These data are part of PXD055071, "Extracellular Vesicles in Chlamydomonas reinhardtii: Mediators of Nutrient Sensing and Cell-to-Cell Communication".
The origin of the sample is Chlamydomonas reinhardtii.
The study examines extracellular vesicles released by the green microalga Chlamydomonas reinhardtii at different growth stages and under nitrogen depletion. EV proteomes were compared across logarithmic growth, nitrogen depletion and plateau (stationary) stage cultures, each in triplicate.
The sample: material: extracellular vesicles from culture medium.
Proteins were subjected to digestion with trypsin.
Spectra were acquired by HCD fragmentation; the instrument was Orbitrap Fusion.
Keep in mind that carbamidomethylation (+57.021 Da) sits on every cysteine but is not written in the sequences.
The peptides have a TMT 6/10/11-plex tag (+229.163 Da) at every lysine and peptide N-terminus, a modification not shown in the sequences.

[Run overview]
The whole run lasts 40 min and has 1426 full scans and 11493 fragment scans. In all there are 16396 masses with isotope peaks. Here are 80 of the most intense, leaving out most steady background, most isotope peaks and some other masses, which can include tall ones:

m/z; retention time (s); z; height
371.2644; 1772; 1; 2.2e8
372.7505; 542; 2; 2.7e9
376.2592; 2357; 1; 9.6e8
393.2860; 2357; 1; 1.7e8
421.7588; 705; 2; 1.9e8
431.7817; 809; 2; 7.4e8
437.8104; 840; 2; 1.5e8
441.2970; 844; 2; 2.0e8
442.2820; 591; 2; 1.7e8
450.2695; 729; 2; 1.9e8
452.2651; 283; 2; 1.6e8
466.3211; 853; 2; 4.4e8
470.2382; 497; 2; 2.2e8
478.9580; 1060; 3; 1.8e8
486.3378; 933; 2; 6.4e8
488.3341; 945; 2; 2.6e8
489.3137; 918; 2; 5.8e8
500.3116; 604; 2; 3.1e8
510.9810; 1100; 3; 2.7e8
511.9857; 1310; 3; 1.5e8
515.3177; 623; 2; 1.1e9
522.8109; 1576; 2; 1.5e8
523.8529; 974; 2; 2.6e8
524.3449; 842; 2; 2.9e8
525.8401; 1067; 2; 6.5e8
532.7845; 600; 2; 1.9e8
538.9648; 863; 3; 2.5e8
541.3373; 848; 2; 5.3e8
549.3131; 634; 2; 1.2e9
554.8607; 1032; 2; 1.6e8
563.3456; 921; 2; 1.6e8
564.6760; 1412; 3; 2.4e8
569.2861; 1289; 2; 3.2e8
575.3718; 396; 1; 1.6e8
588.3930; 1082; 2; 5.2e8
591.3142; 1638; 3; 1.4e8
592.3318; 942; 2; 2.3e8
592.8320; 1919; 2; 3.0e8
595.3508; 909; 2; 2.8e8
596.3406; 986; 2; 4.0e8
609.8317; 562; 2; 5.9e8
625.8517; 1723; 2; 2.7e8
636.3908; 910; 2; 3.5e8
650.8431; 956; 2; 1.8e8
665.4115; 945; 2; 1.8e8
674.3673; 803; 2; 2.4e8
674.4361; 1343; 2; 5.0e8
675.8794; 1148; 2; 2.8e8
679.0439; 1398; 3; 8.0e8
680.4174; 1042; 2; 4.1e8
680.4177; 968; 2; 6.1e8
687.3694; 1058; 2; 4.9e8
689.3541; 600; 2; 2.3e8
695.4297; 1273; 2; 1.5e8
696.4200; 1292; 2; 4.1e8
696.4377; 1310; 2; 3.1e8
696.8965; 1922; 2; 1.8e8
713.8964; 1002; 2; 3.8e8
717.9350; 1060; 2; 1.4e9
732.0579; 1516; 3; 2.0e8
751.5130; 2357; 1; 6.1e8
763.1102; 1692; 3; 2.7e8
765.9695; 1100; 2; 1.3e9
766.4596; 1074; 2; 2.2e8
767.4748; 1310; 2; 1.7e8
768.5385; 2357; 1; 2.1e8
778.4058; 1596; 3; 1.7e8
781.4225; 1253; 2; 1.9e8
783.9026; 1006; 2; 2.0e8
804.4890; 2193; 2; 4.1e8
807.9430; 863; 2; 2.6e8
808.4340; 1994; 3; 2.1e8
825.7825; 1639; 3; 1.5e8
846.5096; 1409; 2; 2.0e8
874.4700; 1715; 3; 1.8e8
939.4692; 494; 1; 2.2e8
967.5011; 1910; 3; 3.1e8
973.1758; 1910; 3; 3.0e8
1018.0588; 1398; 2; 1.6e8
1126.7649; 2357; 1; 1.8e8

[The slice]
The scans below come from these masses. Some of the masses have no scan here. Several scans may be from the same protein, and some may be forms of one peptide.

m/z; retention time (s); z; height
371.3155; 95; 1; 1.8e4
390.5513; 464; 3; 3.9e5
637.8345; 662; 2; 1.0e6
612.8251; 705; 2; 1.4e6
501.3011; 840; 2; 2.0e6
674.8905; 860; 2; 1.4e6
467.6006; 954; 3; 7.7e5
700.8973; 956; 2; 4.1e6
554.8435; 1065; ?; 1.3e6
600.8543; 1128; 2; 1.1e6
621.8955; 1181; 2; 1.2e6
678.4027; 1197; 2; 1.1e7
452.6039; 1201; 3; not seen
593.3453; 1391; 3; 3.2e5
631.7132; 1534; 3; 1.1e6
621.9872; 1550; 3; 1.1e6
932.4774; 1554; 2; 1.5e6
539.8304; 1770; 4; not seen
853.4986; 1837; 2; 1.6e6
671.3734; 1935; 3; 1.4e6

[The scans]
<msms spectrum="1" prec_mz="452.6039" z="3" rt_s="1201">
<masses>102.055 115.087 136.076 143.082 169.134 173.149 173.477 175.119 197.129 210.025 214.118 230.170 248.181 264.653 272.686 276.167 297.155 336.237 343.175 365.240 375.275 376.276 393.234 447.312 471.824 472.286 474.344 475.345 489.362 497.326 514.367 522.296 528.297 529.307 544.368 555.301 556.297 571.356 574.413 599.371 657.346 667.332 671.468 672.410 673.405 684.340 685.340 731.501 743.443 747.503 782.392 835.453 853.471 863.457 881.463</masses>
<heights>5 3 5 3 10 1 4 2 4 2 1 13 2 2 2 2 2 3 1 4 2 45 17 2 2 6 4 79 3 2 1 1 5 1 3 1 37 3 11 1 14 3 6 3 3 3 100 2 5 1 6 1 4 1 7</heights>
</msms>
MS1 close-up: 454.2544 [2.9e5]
Candidates:
1. YYEPVVK 0.99
Protein: Uncharacterized protein (CHLRE_07g342200v5, A8ITN7)
Assignments: imm. E 102.055, imm. Y 136.076, int PV-CO 169.134, int PV 197.129, whole tag 230.170, y4++ 336.237, a1+ 365.240, y1+ 376.276, b1+ 393.234, y2+ 475.345, a2+ 528.297, b2+ 556.297, y3+ 574.413, a3+ 657.346, b3-H2O+ 667.332, y4+ 671.468, b3+ 685.340, b4+ 782.392, a5+ 853.471, b5-H2O+ 863.457, b5+ 881.463

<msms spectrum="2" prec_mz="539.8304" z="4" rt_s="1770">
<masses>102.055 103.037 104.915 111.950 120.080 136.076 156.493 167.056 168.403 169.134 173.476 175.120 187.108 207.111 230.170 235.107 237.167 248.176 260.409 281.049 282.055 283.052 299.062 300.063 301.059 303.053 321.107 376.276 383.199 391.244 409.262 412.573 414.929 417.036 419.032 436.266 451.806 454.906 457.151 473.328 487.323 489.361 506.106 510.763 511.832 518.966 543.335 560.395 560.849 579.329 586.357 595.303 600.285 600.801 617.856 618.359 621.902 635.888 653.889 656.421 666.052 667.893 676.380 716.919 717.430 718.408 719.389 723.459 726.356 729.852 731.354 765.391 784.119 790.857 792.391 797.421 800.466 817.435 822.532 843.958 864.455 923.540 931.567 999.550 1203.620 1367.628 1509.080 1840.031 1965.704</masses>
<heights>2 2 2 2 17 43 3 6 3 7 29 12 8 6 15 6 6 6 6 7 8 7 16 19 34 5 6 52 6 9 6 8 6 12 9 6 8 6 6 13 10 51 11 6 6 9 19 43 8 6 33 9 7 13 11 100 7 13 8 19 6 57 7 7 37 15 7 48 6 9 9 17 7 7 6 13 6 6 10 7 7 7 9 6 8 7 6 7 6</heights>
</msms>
Candidates: none found
Part of the spectrum fits: IAEIPVGEAYLGR, charge 3, m/z 539.65; its peaks: y1+ 175.120, b3+ 543.335, y5+ 579.329, b4+ 656.421, y7+ 765.391, y8+ 864.455

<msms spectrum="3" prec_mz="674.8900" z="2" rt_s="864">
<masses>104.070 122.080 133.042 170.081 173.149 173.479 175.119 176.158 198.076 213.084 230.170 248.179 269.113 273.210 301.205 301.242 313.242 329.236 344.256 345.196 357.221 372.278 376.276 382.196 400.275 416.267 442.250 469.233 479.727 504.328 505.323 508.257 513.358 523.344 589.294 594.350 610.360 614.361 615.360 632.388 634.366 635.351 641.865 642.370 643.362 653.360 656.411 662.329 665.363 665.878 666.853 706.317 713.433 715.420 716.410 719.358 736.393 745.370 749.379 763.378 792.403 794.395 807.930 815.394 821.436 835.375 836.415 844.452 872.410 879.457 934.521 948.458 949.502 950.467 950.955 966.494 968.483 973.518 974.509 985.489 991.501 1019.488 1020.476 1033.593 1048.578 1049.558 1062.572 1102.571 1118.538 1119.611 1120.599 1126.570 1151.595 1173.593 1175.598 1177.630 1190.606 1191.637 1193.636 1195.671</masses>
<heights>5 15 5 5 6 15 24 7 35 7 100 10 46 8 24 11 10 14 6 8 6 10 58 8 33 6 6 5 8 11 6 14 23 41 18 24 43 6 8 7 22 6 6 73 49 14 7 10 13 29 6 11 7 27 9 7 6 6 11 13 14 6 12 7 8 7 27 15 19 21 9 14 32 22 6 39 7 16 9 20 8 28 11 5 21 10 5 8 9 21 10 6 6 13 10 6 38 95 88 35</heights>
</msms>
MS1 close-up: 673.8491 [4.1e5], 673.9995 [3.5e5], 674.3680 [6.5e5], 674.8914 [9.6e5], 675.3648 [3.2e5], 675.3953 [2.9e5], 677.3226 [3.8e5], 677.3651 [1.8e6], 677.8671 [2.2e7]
Candidates:
1. AVLSDEEK 0.95
Protein: Protein kinase domain-containing protein (CHLRE_17g712600v5, A0A2K3CPN7)
Assignments: whole tag 230.170, a1+ 273.210, b1+ 301.205, a2+ 372.278, y1+ 376.276, b2+ 400.275, y2+ 505.323, b3+ 513.358, y3+ 634.366, precursor-H2O++ 665.878, b5+ 715.420, y4+ 749.379, y5+ 836.415, b6+ 844.452, y6+ 949.502, b7+ 973.518, y7+ 1048.578

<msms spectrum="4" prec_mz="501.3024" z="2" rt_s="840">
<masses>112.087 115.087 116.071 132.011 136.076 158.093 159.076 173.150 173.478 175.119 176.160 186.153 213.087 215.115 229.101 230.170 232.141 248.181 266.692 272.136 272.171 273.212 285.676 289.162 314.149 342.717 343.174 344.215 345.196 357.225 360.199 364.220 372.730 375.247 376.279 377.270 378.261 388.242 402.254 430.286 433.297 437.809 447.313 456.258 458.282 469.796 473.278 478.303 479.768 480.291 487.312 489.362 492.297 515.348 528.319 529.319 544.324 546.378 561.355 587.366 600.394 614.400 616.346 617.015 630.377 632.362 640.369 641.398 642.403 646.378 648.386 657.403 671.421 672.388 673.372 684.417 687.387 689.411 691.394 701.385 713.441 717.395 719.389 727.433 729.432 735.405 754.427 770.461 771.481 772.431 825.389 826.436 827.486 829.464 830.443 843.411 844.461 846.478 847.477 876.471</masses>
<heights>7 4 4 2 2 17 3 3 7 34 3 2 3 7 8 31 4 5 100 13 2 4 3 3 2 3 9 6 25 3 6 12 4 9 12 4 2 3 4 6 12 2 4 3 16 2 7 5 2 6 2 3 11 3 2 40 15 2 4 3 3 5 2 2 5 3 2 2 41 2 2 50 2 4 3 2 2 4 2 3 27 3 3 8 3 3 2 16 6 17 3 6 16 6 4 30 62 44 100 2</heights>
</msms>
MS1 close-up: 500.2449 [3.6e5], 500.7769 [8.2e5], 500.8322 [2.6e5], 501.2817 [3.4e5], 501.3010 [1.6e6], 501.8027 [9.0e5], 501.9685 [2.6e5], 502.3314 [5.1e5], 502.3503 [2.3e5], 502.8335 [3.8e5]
Candidates:
1. DLALAGGR 0.95
Protein: Iar1 InvA related Kinesin (iar1, Q7X931)
Assignments: imm. R-NH3 112.087, y1-NH3+ 158.093, y1+ 175.119, y2-NH3+ 215.115, whole tag 230.170, y2+ 232.141, y3-NH3+ 272.136, y3+ 289.162, y4-NH3+ 343.174, b1+ 345.196, y4+ 360.199, a2+ 430.286, y5-NH3+ 456.258, b2+ 458.282, precursor-H2O++ 492.297, b3+ 529.319, y6+ 544.324, b4+ 642.403, y7+ 657.403, b5+ 713.441, b6+ 770.461, b7+ 827.486

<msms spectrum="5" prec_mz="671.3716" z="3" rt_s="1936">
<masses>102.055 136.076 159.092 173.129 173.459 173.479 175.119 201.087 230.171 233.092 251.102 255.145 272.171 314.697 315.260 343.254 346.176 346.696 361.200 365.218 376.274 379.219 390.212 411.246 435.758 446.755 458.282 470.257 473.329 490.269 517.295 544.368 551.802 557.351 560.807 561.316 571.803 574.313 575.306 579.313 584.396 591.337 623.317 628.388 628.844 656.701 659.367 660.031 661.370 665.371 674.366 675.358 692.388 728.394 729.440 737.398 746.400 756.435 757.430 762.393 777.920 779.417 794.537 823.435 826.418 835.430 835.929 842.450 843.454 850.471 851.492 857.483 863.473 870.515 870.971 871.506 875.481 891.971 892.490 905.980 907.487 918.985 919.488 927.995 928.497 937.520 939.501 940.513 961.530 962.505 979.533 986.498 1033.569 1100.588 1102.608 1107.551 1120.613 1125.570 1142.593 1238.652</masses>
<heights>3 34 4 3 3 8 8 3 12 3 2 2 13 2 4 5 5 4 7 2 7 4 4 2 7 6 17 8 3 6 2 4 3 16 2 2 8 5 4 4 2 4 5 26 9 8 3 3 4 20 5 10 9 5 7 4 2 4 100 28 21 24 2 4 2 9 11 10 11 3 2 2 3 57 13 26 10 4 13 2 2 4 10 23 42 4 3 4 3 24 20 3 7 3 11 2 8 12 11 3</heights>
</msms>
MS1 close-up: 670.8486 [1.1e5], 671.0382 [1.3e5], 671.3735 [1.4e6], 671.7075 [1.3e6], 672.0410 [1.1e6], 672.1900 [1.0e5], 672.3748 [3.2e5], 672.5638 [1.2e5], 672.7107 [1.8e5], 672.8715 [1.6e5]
Candidates:
1. LDVAEIYSLSTYRPR 0.99
Protein: ATP-dependent Clp protease proteolytic subunit (clpP, P42380)
Assignments: imm. E 102.055, imm. Y 136.076, y1+ 175.119, int AE 201.087, whole tag 230.171, int YS-H2O 233.092, int YS 251.102, y2-NH3+ 255.145, y2+ 272.171, a1+ 315.260, b1+ 343.254, y5++ 346.696, y6++ 390.212, y3-NH3+ 411.246, y7++ 446.755, b2+ 458.282, y8++ 490.269, b3+ 557.351, y9++ 571.803, y4-NH3+ 574.313, y4+ 591.337, b4+ 628.388, precursor-H2O+++ 665.371, y5-NH3+ 675.358, y5+ 692.388, a5+ 729.440, b5+ 757.430, y6-NH3+ 762.393, y13++ 777.920, y6+ 779.417, y14++ 835.430, y14++ iso1 835.929, b6+ 870.515, b13++ 870.971, y7-NH3+ 875.481, y8-H2O+ 961.530, y8-NH3+ 962.505, y8+ 979.533, b7+ 1033.569, b8-H2O+ 1102.608, b8+ 1120.613, y9-NH3+ 1125.570, y9+ 1142.593, y10-NH3+ 1238.652

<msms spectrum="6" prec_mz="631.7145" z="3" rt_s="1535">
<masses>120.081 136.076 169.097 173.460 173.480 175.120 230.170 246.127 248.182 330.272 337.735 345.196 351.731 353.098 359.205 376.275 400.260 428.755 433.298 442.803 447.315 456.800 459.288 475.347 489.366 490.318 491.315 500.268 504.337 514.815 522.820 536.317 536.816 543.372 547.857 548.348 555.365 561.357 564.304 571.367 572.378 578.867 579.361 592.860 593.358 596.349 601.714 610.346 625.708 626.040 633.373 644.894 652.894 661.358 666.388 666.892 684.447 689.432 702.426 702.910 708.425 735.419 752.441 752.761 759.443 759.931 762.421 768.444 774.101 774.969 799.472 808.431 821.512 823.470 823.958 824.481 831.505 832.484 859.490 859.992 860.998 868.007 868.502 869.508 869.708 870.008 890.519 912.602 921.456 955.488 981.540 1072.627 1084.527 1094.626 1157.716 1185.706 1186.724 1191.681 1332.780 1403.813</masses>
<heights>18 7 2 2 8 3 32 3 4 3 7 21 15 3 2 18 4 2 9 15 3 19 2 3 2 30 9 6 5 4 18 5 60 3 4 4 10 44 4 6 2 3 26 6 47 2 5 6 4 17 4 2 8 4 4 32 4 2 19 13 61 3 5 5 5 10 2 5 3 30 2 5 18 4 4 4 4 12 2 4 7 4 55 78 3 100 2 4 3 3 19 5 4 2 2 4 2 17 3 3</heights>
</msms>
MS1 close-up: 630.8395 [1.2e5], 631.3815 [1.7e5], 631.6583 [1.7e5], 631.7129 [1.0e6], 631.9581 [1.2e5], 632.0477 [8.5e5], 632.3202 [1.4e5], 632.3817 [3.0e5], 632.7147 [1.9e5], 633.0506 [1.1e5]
Candidates:
1. DKPICIFANK 0.99
Protein: ADP-ribosylation factor-like protein 13B (ARL13, A8INQ0)
Assignments: imm. F 120.081, whole tag 230.170, b1+ 345.196, b2++ 351.731, y1+ 376.275, b3++ 400.260, b4++ 456.800, y2+ 490.318, b5++ 536.816, y3+ 561.357, b6++ 593.358, y8++ 596.349, precursor-H2O+++ 625.708, precursor-NH3+++ 626.040, b7++ 666.892, b2-H2O+ 684.447, y4+ 708.425, b9++ 759.443, y9++ 774.969, y5+ 821.512, b4+ 912.602, y6+ 981.540, b5+ 1072.627, y7+ 1094.626, a6+ 1157.716, b6+ 1185.706, y8+ 1191.681, b7+ 1332.780, b8+ 1403.813

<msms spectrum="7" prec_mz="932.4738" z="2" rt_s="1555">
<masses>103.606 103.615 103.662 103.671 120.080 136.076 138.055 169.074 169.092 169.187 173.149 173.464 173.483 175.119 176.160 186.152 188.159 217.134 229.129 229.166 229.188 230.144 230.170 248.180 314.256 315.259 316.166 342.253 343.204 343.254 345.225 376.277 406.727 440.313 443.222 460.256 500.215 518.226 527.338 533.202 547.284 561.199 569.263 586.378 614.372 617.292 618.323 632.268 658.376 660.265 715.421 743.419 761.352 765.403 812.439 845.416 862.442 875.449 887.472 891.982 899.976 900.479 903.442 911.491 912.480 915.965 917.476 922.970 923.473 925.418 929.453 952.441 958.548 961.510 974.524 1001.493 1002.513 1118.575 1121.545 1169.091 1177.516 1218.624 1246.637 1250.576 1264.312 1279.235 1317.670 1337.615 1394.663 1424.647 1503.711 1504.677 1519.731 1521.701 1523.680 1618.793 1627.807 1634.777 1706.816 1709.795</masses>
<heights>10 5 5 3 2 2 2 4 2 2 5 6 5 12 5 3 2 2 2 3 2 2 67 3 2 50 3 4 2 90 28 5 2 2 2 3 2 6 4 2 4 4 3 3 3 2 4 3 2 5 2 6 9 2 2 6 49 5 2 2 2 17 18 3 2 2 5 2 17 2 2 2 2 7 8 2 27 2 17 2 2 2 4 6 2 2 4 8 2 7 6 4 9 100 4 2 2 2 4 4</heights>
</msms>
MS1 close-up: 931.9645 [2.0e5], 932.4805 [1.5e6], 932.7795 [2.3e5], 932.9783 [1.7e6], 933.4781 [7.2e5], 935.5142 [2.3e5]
Candidates:
1. LPSSECVPFASDVAR 0.99
Protein: SRCR domain-containing protein (CHLRE_04g219050v5, A0A2K3DU40)
Assignments: imm. F 120.080, y1+ 175.119, y2-NH3+ 229.129, whole tag 230.170, a1+ 315.259, int PFA 316.166, b1+ 343.254, y3+ 345.225, b2+ 440.313, y4-NH3+ 443.222, y4+ 460.256, int PFASD 518.226, b3+ 527.338, y5+ 547.284, int PSSEC 561.199, a4+ 586.378, b4+ 614.372, int PFASDV 617.292, y6+ 618.323, int PSSECV 660.265, a5+ 715.421, b5+ 743.419, y14++ 761.352, y8-NH3+ 845.416, y8+ 862.442, a6+ 875.449, b6+ 903.442, precursor-H2O++ 923.473, y9+ 961.510, a7+ 974.524, b7+ 1002.513, y10+ 1121.545, b9+ 1246.637, y11+ 1250.576, b10+ 1317.670, y12+ 1337.615, y13+ 1424.647, y14-NH3+ 1504.677, b12+ 1519.731, y14+ 1521.701, b13+ 1618.793

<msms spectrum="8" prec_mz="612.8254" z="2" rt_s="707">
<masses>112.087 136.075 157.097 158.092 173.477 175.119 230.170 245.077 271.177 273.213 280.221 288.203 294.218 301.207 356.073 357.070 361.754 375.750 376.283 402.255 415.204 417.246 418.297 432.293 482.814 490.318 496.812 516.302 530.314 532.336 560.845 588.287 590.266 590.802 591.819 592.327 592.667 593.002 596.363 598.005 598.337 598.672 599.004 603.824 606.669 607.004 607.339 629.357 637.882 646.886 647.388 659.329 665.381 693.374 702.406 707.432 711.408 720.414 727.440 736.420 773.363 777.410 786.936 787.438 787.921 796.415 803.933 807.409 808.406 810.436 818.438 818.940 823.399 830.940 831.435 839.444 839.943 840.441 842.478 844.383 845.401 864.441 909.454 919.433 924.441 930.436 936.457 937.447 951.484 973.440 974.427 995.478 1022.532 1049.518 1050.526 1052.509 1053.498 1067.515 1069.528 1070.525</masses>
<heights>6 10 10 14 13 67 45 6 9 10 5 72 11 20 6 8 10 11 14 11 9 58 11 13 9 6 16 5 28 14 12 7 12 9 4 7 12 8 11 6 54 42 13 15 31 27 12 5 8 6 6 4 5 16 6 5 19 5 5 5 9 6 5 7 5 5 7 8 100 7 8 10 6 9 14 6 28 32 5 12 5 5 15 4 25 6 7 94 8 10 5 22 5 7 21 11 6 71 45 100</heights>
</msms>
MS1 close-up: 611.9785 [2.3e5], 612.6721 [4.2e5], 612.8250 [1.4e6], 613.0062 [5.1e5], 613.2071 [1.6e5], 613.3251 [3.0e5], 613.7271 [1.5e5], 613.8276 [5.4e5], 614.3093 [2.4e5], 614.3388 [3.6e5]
Candidates:
1. ATQYDELR 0.90
Protein: Iar1 InvA related Kinesin (iar1, Q7X931)
Assignments: imm. R-NH3 112.087, imm. Y 136.075, y1-NH3+ 158.092, y1+ 175.119, whole tag 230.170, y2-NH3+ 271.177, a1+ 273.213, y2+ 288.203, b1+ 301.207, b2+ 402.255, y3+ 417.246, b3+ 530.314, precursor-H2O++ 603.824, a4+ 665.381, b4+ 693.374, b5+ 808.406, y6+ 823.399, a6+ 909.454, b6-H2O+ 919.433, y7+ 924.441, b6+ 937.447, a7+ 1022.532, b7+ 1050.526

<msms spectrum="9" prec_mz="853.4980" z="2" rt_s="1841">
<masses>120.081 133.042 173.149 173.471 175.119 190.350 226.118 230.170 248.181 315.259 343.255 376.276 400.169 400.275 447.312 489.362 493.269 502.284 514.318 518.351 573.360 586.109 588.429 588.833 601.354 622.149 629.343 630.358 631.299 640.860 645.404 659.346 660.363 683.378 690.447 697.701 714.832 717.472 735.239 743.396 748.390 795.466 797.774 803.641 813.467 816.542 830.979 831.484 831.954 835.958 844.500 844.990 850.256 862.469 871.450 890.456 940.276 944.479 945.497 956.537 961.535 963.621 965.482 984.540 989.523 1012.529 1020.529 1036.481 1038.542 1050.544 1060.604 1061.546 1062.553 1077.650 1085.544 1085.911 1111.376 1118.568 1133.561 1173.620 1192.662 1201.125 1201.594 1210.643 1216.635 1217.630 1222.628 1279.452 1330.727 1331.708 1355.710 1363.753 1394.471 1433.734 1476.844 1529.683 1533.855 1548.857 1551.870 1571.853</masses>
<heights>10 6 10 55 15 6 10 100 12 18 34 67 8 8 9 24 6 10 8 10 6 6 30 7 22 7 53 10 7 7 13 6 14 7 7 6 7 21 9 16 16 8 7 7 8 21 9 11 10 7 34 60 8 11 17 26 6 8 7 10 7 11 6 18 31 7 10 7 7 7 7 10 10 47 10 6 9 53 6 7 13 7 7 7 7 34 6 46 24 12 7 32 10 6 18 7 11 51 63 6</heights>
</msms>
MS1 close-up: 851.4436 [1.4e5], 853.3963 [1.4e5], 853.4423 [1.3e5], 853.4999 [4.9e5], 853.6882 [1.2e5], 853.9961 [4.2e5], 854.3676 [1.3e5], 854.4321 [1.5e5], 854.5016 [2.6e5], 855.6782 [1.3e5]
Candidates:
1. IGNDNFVEVLK 0.99
Protein: Amine oxidase domain-containing protein (CHLRE_16g674950v5, A8J3K3)
Assignments: imm. F 120.081, whole tag 230.170, a1+ 315.259, b1+ 343.255, y1+ 376.276, b2+ 400.275, y2+ 489.362, b3+ 514.318, y3+ 588.429, a4+ 601.354, b4+ 629.343, y4+ 717.472, b5+ 743.396, y5+ 816.542, precursor-H2O++ 844.500, precursor-NH3++ 844.990, b6+ 890.456, a7+ 961.535, y6+ 963.621, b7+ 989.523, y7+ 1077.650, b8+ 1118.568, y8+ 1192.662, b9+ 1217.630, b10+ 1330.727, y10+ 1363.753

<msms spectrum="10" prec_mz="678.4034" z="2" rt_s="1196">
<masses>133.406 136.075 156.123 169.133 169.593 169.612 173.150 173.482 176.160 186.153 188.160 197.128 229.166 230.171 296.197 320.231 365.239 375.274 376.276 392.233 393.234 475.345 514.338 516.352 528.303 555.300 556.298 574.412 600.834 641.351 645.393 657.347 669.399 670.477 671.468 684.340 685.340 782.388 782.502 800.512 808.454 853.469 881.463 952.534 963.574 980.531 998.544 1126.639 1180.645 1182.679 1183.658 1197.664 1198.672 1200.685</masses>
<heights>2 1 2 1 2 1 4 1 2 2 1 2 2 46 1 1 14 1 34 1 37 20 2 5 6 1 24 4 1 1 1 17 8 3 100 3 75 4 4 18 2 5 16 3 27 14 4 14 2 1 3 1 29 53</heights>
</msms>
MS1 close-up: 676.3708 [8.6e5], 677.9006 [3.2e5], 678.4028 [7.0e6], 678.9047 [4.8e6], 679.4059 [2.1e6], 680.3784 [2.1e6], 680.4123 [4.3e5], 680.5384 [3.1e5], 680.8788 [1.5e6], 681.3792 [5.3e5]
Same neutral mass as scan 1, in a different charge state and at about the same time. Shared peaks include that scan's b2+, b3+, b4+, b5+, y1+, y2+, y3+ and y4+.
Candidates:
1. YYEPVVK 0.99
Protein: Uncharacterized protein (CHLRE_07g342200v5, A8ITN7)
Assignments: imm. Y 136.075, int PV-CO 169.133, int PV 197.128, whole tag 230.171, int PVV 296.197, a1+ 365.239, y1+ 376.276, b1+ 393.234, y2+ 475.345, a2+ 528.303, b2+ 556.298, y3+ 574.412, a3+ 657.347, precursor-H2O++ 669.399, y4+ 671.468, b3+ 685.340, b4+ 782.388, y5-H2O+ 782.502, y5+ 800.512, a5+ 853.469, b5+ 881.463, a6+ 952.534, y6+ 963.574, b6+ 980.531

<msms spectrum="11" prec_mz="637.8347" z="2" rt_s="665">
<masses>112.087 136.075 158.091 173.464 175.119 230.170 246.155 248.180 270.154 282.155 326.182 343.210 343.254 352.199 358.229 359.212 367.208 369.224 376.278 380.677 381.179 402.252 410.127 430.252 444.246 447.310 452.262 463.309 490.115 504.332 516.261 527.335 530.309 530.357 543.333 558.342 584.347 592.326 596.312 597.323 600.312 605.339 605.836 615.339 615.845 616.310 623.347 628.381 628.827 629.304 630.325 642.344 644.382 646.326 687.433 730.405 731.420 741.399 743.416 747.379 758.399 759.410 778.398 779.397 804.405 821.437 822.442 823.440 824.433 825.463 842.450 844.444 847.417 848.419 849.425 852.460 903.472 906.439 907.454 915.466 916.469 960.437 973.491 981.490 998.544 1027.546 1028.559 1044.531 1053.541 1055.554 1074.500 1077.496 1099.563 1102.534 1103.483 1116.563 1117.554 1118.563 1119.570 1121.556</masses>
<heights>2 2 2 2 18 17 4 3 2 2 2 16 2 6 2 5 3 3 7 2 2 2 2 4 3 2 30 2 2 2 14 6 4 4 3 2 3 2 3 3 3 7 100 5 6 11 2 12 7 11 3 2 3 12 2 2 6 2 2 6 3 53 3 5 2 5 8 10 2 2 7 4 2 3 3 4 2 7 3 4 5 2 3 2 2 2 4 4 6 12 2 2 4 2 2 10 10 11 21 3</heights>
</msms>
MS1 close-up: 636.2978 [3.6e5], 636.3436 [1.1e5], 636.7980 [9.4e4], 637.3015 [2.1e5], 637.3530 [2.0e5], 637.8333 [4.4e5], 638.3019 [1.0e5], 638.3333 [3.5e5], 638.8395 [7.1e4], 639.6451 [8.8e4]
Candidates:
1. EALTDM[Oxidation]PPR 0.99
Protein: Uncharacterized protein (CHLRE_07g342200v5, A8ITN7)
Assignments: imm. R-NH3 112.087, y1-NH3+ 158.091, y1+ 175.119, whole tag 230.170, y3-NH3+ 352.199, b1+ 359.212, y3+ 369.224, a2+ 402.252, b2+ 430.252, y4-CH4SO+ 452.262, y4+ 516.261, b3+ 543.333, precursor-CH4SO++ 605.836, precursor-H2O++ 628.827, b4+ 644.382, b5-H2O+ 741.399, b5+ 759.410, b6-CH4SO+ 842.450, y8-CH4SO+ 852.460, b6+ 906.439

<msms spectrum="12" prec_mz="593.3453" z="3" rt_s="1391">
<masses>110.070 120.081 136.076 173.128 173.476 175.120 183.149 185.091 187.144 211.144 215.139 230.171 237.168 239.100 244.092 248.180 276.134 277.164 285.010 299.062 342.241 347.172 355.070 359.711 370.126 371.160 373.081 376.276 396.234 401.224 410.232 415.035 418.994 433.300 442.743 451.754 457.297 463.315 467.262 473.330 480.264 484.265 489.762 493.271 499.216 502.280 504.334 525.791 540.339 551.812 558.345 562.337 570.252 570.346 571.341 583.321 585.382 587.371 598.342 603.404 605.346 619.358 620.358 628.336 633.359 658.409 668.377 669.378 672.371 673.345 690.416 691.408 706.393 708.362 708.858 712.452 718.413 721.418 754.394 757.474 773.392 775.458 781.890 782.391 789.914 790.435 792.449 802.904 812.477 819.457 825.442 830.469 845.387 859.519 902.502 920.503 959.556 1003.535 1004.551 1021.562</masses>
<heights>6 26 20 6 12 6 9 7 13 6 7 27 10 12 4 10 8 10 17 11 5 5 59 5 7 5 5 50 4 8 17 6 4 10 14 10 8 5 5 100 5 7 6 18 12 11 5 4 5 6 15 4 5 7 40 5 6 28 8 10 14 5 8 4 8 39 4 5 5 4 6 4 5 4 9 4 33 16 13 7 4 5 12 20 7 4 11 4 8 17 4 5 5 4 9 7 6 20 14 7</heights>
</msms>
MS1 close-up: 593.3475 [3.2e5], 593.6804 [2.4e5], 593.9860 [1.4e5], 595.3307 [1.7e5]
Candidates:
1. GGINFTTTVANPK 0.99
Protein: DRG1m (DRG1p, A8HYH7)
Assignments: imm. F 120.081, whole tag 230.171, y2++ 237.168, y1+ 376.276, b3+ 457.297, y2+ 473.330, y3-NH3+ 570.346, b4+ 571.341, y3+ 587.371, y4+ 658.409, a5+ 690.416, b5+ 718.413, y5+ 757.474, b6+ 819.457, b7-H2O+ 902.502, b7+ 920.503, b8-H2O+ 1003.535, b8+ 1021.562

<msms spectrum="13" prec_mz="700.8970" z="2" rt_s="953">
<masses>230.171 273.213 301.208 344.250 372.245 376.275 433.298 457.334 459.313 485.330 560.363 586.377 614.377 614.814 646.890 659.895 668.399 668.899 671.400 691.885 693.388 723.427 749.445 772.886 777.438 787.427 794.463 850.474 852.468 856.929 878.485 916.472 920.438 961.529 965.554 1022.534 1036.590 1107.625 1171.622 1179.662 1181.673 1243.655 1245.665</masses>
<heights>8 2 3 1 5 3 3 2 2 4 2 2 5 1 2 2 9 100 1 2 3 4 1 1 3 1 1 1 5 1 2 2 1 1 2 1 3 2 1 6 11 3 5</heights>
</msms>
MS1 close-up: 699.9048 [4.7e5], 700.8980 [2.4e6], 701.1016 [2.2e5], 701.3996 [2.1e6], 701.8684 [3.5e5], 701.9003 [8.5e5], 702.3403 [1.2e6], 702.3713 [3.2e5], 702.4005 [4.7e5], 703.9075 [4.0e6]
Candidates:
1. AAIEYTM[Oxidation]K 0.99
Protein: Uncharacterized protein (CHLRE_07g342200v5, A8ITN7)
Assignments: whole tag 230.171, a1+ 273.213, b1+ 301.208, a2+ 344.250, b2+ 372.245, y1+ 376.275, a3+ 457.334, y2-CH4SO+ 459.313, b3+ 485.330, y3-CH4SO+ 560.363, a4+ 586.377, b4+ 614.377, precursor-CH4SO++ 668.899, precursor-H2O++ 691.885, y4-CH4SO+ 723.427, a5+ 749.445, b5+ 777.438, y4+ 787.427, y5-CH4SO+ 852.468, b6+ 878.485, y5+ 916.472, b7-CH4SO+ 961.529, y6-CH4SO+ 965.554, y7-CH4SO+ 1036.590

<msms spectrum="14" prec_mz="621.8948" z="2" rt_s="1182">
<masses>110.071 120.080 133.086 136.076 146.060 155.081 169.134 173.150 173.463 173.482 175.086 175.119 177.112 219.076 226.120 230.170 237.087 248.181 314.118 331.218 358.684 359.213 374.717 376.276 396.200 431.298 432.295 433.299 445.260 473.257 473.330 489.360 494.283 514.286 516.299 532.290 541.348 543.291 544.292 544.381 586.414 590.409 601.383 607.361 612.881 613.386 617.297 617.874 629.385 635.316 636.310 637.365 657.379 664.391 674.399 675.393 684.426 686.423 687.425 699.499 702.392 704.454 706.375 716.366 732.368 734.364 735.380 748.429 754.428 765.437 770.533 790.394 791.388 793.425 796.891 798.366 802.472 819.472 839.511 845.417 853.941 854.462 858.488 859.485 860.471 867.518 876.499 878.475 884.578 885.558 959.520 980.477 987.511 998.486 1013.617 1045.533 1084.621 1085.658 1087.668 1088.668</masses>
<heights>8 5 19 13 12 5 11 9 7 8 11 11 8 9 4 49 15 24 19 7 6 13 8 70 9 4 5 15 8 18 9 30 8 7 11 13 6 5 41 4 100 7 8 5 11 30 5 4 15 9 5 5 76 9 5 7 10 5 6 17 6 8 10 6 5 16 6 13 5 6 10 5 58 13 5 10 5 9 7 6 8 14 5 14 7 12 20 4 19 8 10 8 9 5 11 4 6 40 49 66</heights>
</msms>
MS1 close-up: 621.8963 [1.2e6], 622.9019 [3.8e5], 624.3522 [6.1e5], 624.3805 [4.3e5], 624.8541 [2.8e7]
Candidates:
1. ENALPIK 0.98
Protein: phenylalanine--tRNA ligase (CHLRE_13g603900v5, A0A2K3D1B0)
Assignments: whole tag 230.170, a1+ 331.218, b1+ 359.213, y1+ 376.276, a2+ 445.260, b2+ 473.257, y2+ 489.360, a3+ 516.299, b3+ 544.292, y3+ 586.414, precursor-NH3++ 613.386, a4+ 629.385, b4+ 657.379, y4+ 699.499, b5+ 754.428, y5+ 770.533, b6+ 867.518, y6+ 884.578

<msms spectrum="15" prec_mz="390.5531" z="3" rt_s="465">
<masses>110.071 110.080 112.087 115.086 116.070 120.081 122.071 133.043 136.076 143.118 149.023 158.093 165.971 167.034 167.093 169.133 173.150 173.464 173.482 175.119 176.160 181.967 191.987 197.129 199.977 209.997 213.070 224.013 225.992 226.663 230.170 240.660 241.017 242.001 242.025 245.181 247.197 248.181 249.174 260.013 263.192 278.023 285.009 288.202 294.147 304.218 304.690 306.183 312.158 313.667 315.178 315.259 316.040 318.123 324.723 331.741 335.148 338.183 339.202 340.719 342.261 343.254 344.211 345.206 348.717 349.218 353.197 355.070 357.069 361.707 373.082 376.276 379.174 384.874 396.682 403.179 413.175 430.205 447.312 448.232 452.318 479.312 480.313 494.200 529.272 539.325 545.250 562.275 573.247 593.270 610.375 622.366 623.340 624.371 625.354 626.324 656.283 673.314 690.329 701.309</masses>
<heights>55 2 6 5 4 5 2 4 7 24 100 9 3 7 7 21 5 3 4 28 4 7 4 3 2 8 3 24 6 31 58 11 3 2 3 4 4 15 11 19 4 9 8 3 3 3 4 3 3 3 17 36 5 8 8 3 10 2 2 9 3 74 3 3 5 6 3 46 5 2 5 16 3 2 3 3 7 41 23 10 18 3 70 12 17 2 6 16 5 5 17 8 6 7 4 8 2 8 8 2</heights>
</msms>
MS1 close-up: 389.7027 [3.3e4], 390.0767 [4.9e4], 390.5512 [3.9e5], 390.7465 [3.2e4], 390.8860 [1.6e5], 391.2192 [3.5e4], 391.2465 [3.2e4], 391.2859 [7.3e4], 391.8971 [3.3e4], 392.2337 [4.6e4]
Candidates:
1. LHQNLCR 0.98
Protein: phenylalanine--tRNA ligase (CHLRE_13g603900v5, A0A2K3D1B0)
Assignments: imm. H 110.071, imm. R-NH3 112.087, imm. C(cam) 133.043, y1-NH3+ 158.093, y1+ 175.119, whole tag 230.170, b2++ 240.660, b3++ 304.690, a1+ 315.259, y2-NH3+ 318.123, y2+ 335.148, b1+ 343.254, b4-NH3++ 353.197, b4++ 361.707, precursor-NH3+++ 384.874, y3+ 448.232, a2+ 452.318, b2+ 480.313, y4-NH3+ 545.250, y4+ 562.275, y5-NH3+ 673.314, y5+ 690.329

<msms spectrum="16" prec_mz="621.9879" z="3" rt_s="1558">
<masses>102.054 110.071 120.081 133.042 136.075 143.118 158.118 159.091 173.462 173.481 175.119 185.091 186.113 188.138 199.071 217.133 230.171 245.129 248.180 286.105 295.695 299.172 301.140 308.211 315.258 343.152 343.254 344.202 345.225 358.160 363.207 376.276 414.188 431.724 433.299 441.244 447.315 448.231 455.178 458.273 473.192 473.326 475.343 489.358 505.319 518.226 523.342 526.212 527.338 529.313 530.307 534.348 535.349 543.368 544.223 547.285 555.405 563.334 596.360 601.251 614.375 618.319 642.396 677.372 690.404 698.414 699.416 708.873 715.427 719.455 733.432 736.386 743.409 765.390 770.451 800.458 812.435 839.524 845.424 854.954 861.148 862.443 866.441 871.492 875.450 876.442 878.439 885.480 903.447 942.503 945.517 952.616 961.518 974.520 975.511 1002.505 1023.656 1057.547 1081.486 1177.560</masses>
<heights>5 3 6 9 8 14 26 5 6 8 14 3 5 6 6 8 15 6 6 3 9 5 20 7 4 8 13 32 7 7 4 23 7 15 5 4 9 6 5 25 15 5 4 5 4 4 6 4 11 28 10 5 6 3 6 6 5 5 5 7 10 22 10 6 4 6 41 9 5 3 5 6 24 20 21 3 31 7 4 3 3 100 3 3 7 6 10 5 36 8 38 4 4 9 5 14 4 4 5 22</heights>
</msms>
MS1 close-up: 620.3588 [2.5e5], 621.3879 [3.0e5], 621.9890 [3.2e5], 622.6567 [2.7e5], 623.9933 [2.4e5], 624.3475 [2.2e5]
Same neutral mass as scan 7, in a different charge state and at about the same time. Recurring here: scan 7's b6+, b7+, y1+, y3+, y5+, y6+, y8+ and y9+.
Candidates:
1. LPSSECVPFASDVAR 0.99
Protein: SRCR domain-containing protein (CHLRE_04g219050v5, A0A2K3DU40)
Assignments: imm. E 102.054, imm. F 120.081, imm. C(cam) 133.042, y1+ 175.119, whole tag 230.171, a1+ 315.258, b1+ 343.254, y3+ 345.225, y8++ 431.724, int PFASD 518.226, b3+ 527.338, y5+ 547.285, b4-H2O+ 596.360, b4+ 614.375, y6+ 618.319, b5+ 743.409, y7+ 765.390, y8-NH3+ 845.424, y8+ 862.443, a6+ 875.450, b6+ 903.447, y9+ 961.518, a7+ 974.520, b7+ 1002.505

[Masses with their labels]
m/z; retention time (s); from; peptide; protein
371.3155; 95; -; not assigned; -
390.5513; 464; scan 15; LHQNLCR; phenylalanine--tRNA ligase (A0A2K3D1B0)
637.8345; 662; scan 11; EALTDM[Oxidation]PPR; Uncharacterized protein (A8ITN7)
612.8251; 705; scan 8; ATQYDELR; iar1
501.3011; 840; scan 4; DLALAGGR; iar1
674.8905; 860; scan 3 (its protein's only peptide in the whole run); AVLSDEEK; Protein kinase domain-containing protein (A0A2K3CPN7) (rests on one peptide)
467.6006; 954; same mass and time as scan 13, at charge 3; AAIEYTM[Oxidation]K; Uncharacterized protein (A8ITN7)
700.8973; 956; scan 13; AAIEYTM[Oxidation]K; Uncharacterized protein (A8ITN7)
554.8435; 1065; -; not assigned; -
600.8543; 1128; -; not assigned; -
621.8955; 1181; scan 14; ENALPIK; phenylalanine--tRNA ligase (A0A2K3D1B0)
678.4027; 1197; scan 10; YYEPVVK; Uncharacterized protein (A8ITN7)
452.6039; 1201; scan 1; YYEPVVK; Uncharacterized protein (A8ITN7)
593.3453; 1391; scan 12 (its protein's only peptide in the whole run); GGINFTTTVANPK; DRG1p (rests on one peptide)
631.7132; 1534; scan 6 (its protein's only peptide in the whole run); DKPICIFANK; ARL13 (rests on one peptide)
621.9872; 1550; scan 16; LPSSECVPFASDVAR; SRCR domain-containing protein (A0A2K3DU40)
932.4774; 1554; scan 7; LPSSECVPFASDVAR; SRCR domain-containing protein (A0A2K3DU40)
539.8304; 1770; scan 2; not assigned; -
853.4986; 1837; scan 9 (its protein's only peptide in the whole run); IGNDNFVEVLK; Amine oxidase domain-containing protein (A8J3K3) (rests on one peptide)
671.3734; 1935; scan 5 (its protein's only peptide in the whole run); LDVAEIYSLSTYRPR; clpP (rests on one peptide)

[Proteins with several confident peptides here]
- Scans 1, 10, 11 and 13: 3 peptides of Uncharacterized protein (CHLRE_07g342200v5, A8ITN7). These scans cover residues 247-254, 261-269 and 472-478 of its 647 residues.
- Scans 4 and 8: 2 peptides of Iar1 InvA related Kinesin (iar1, Q7X931). These scans cover residues 172-179 and 488-495 of its 1009 residues.
- Scans 14 and 15: 2 peptides of phenylalanine--tRNA ligase (CHLRE_13g603900v5, A0A2K3D1B0). These scans cover residues 158-164 and 480-486 of its 625 residues.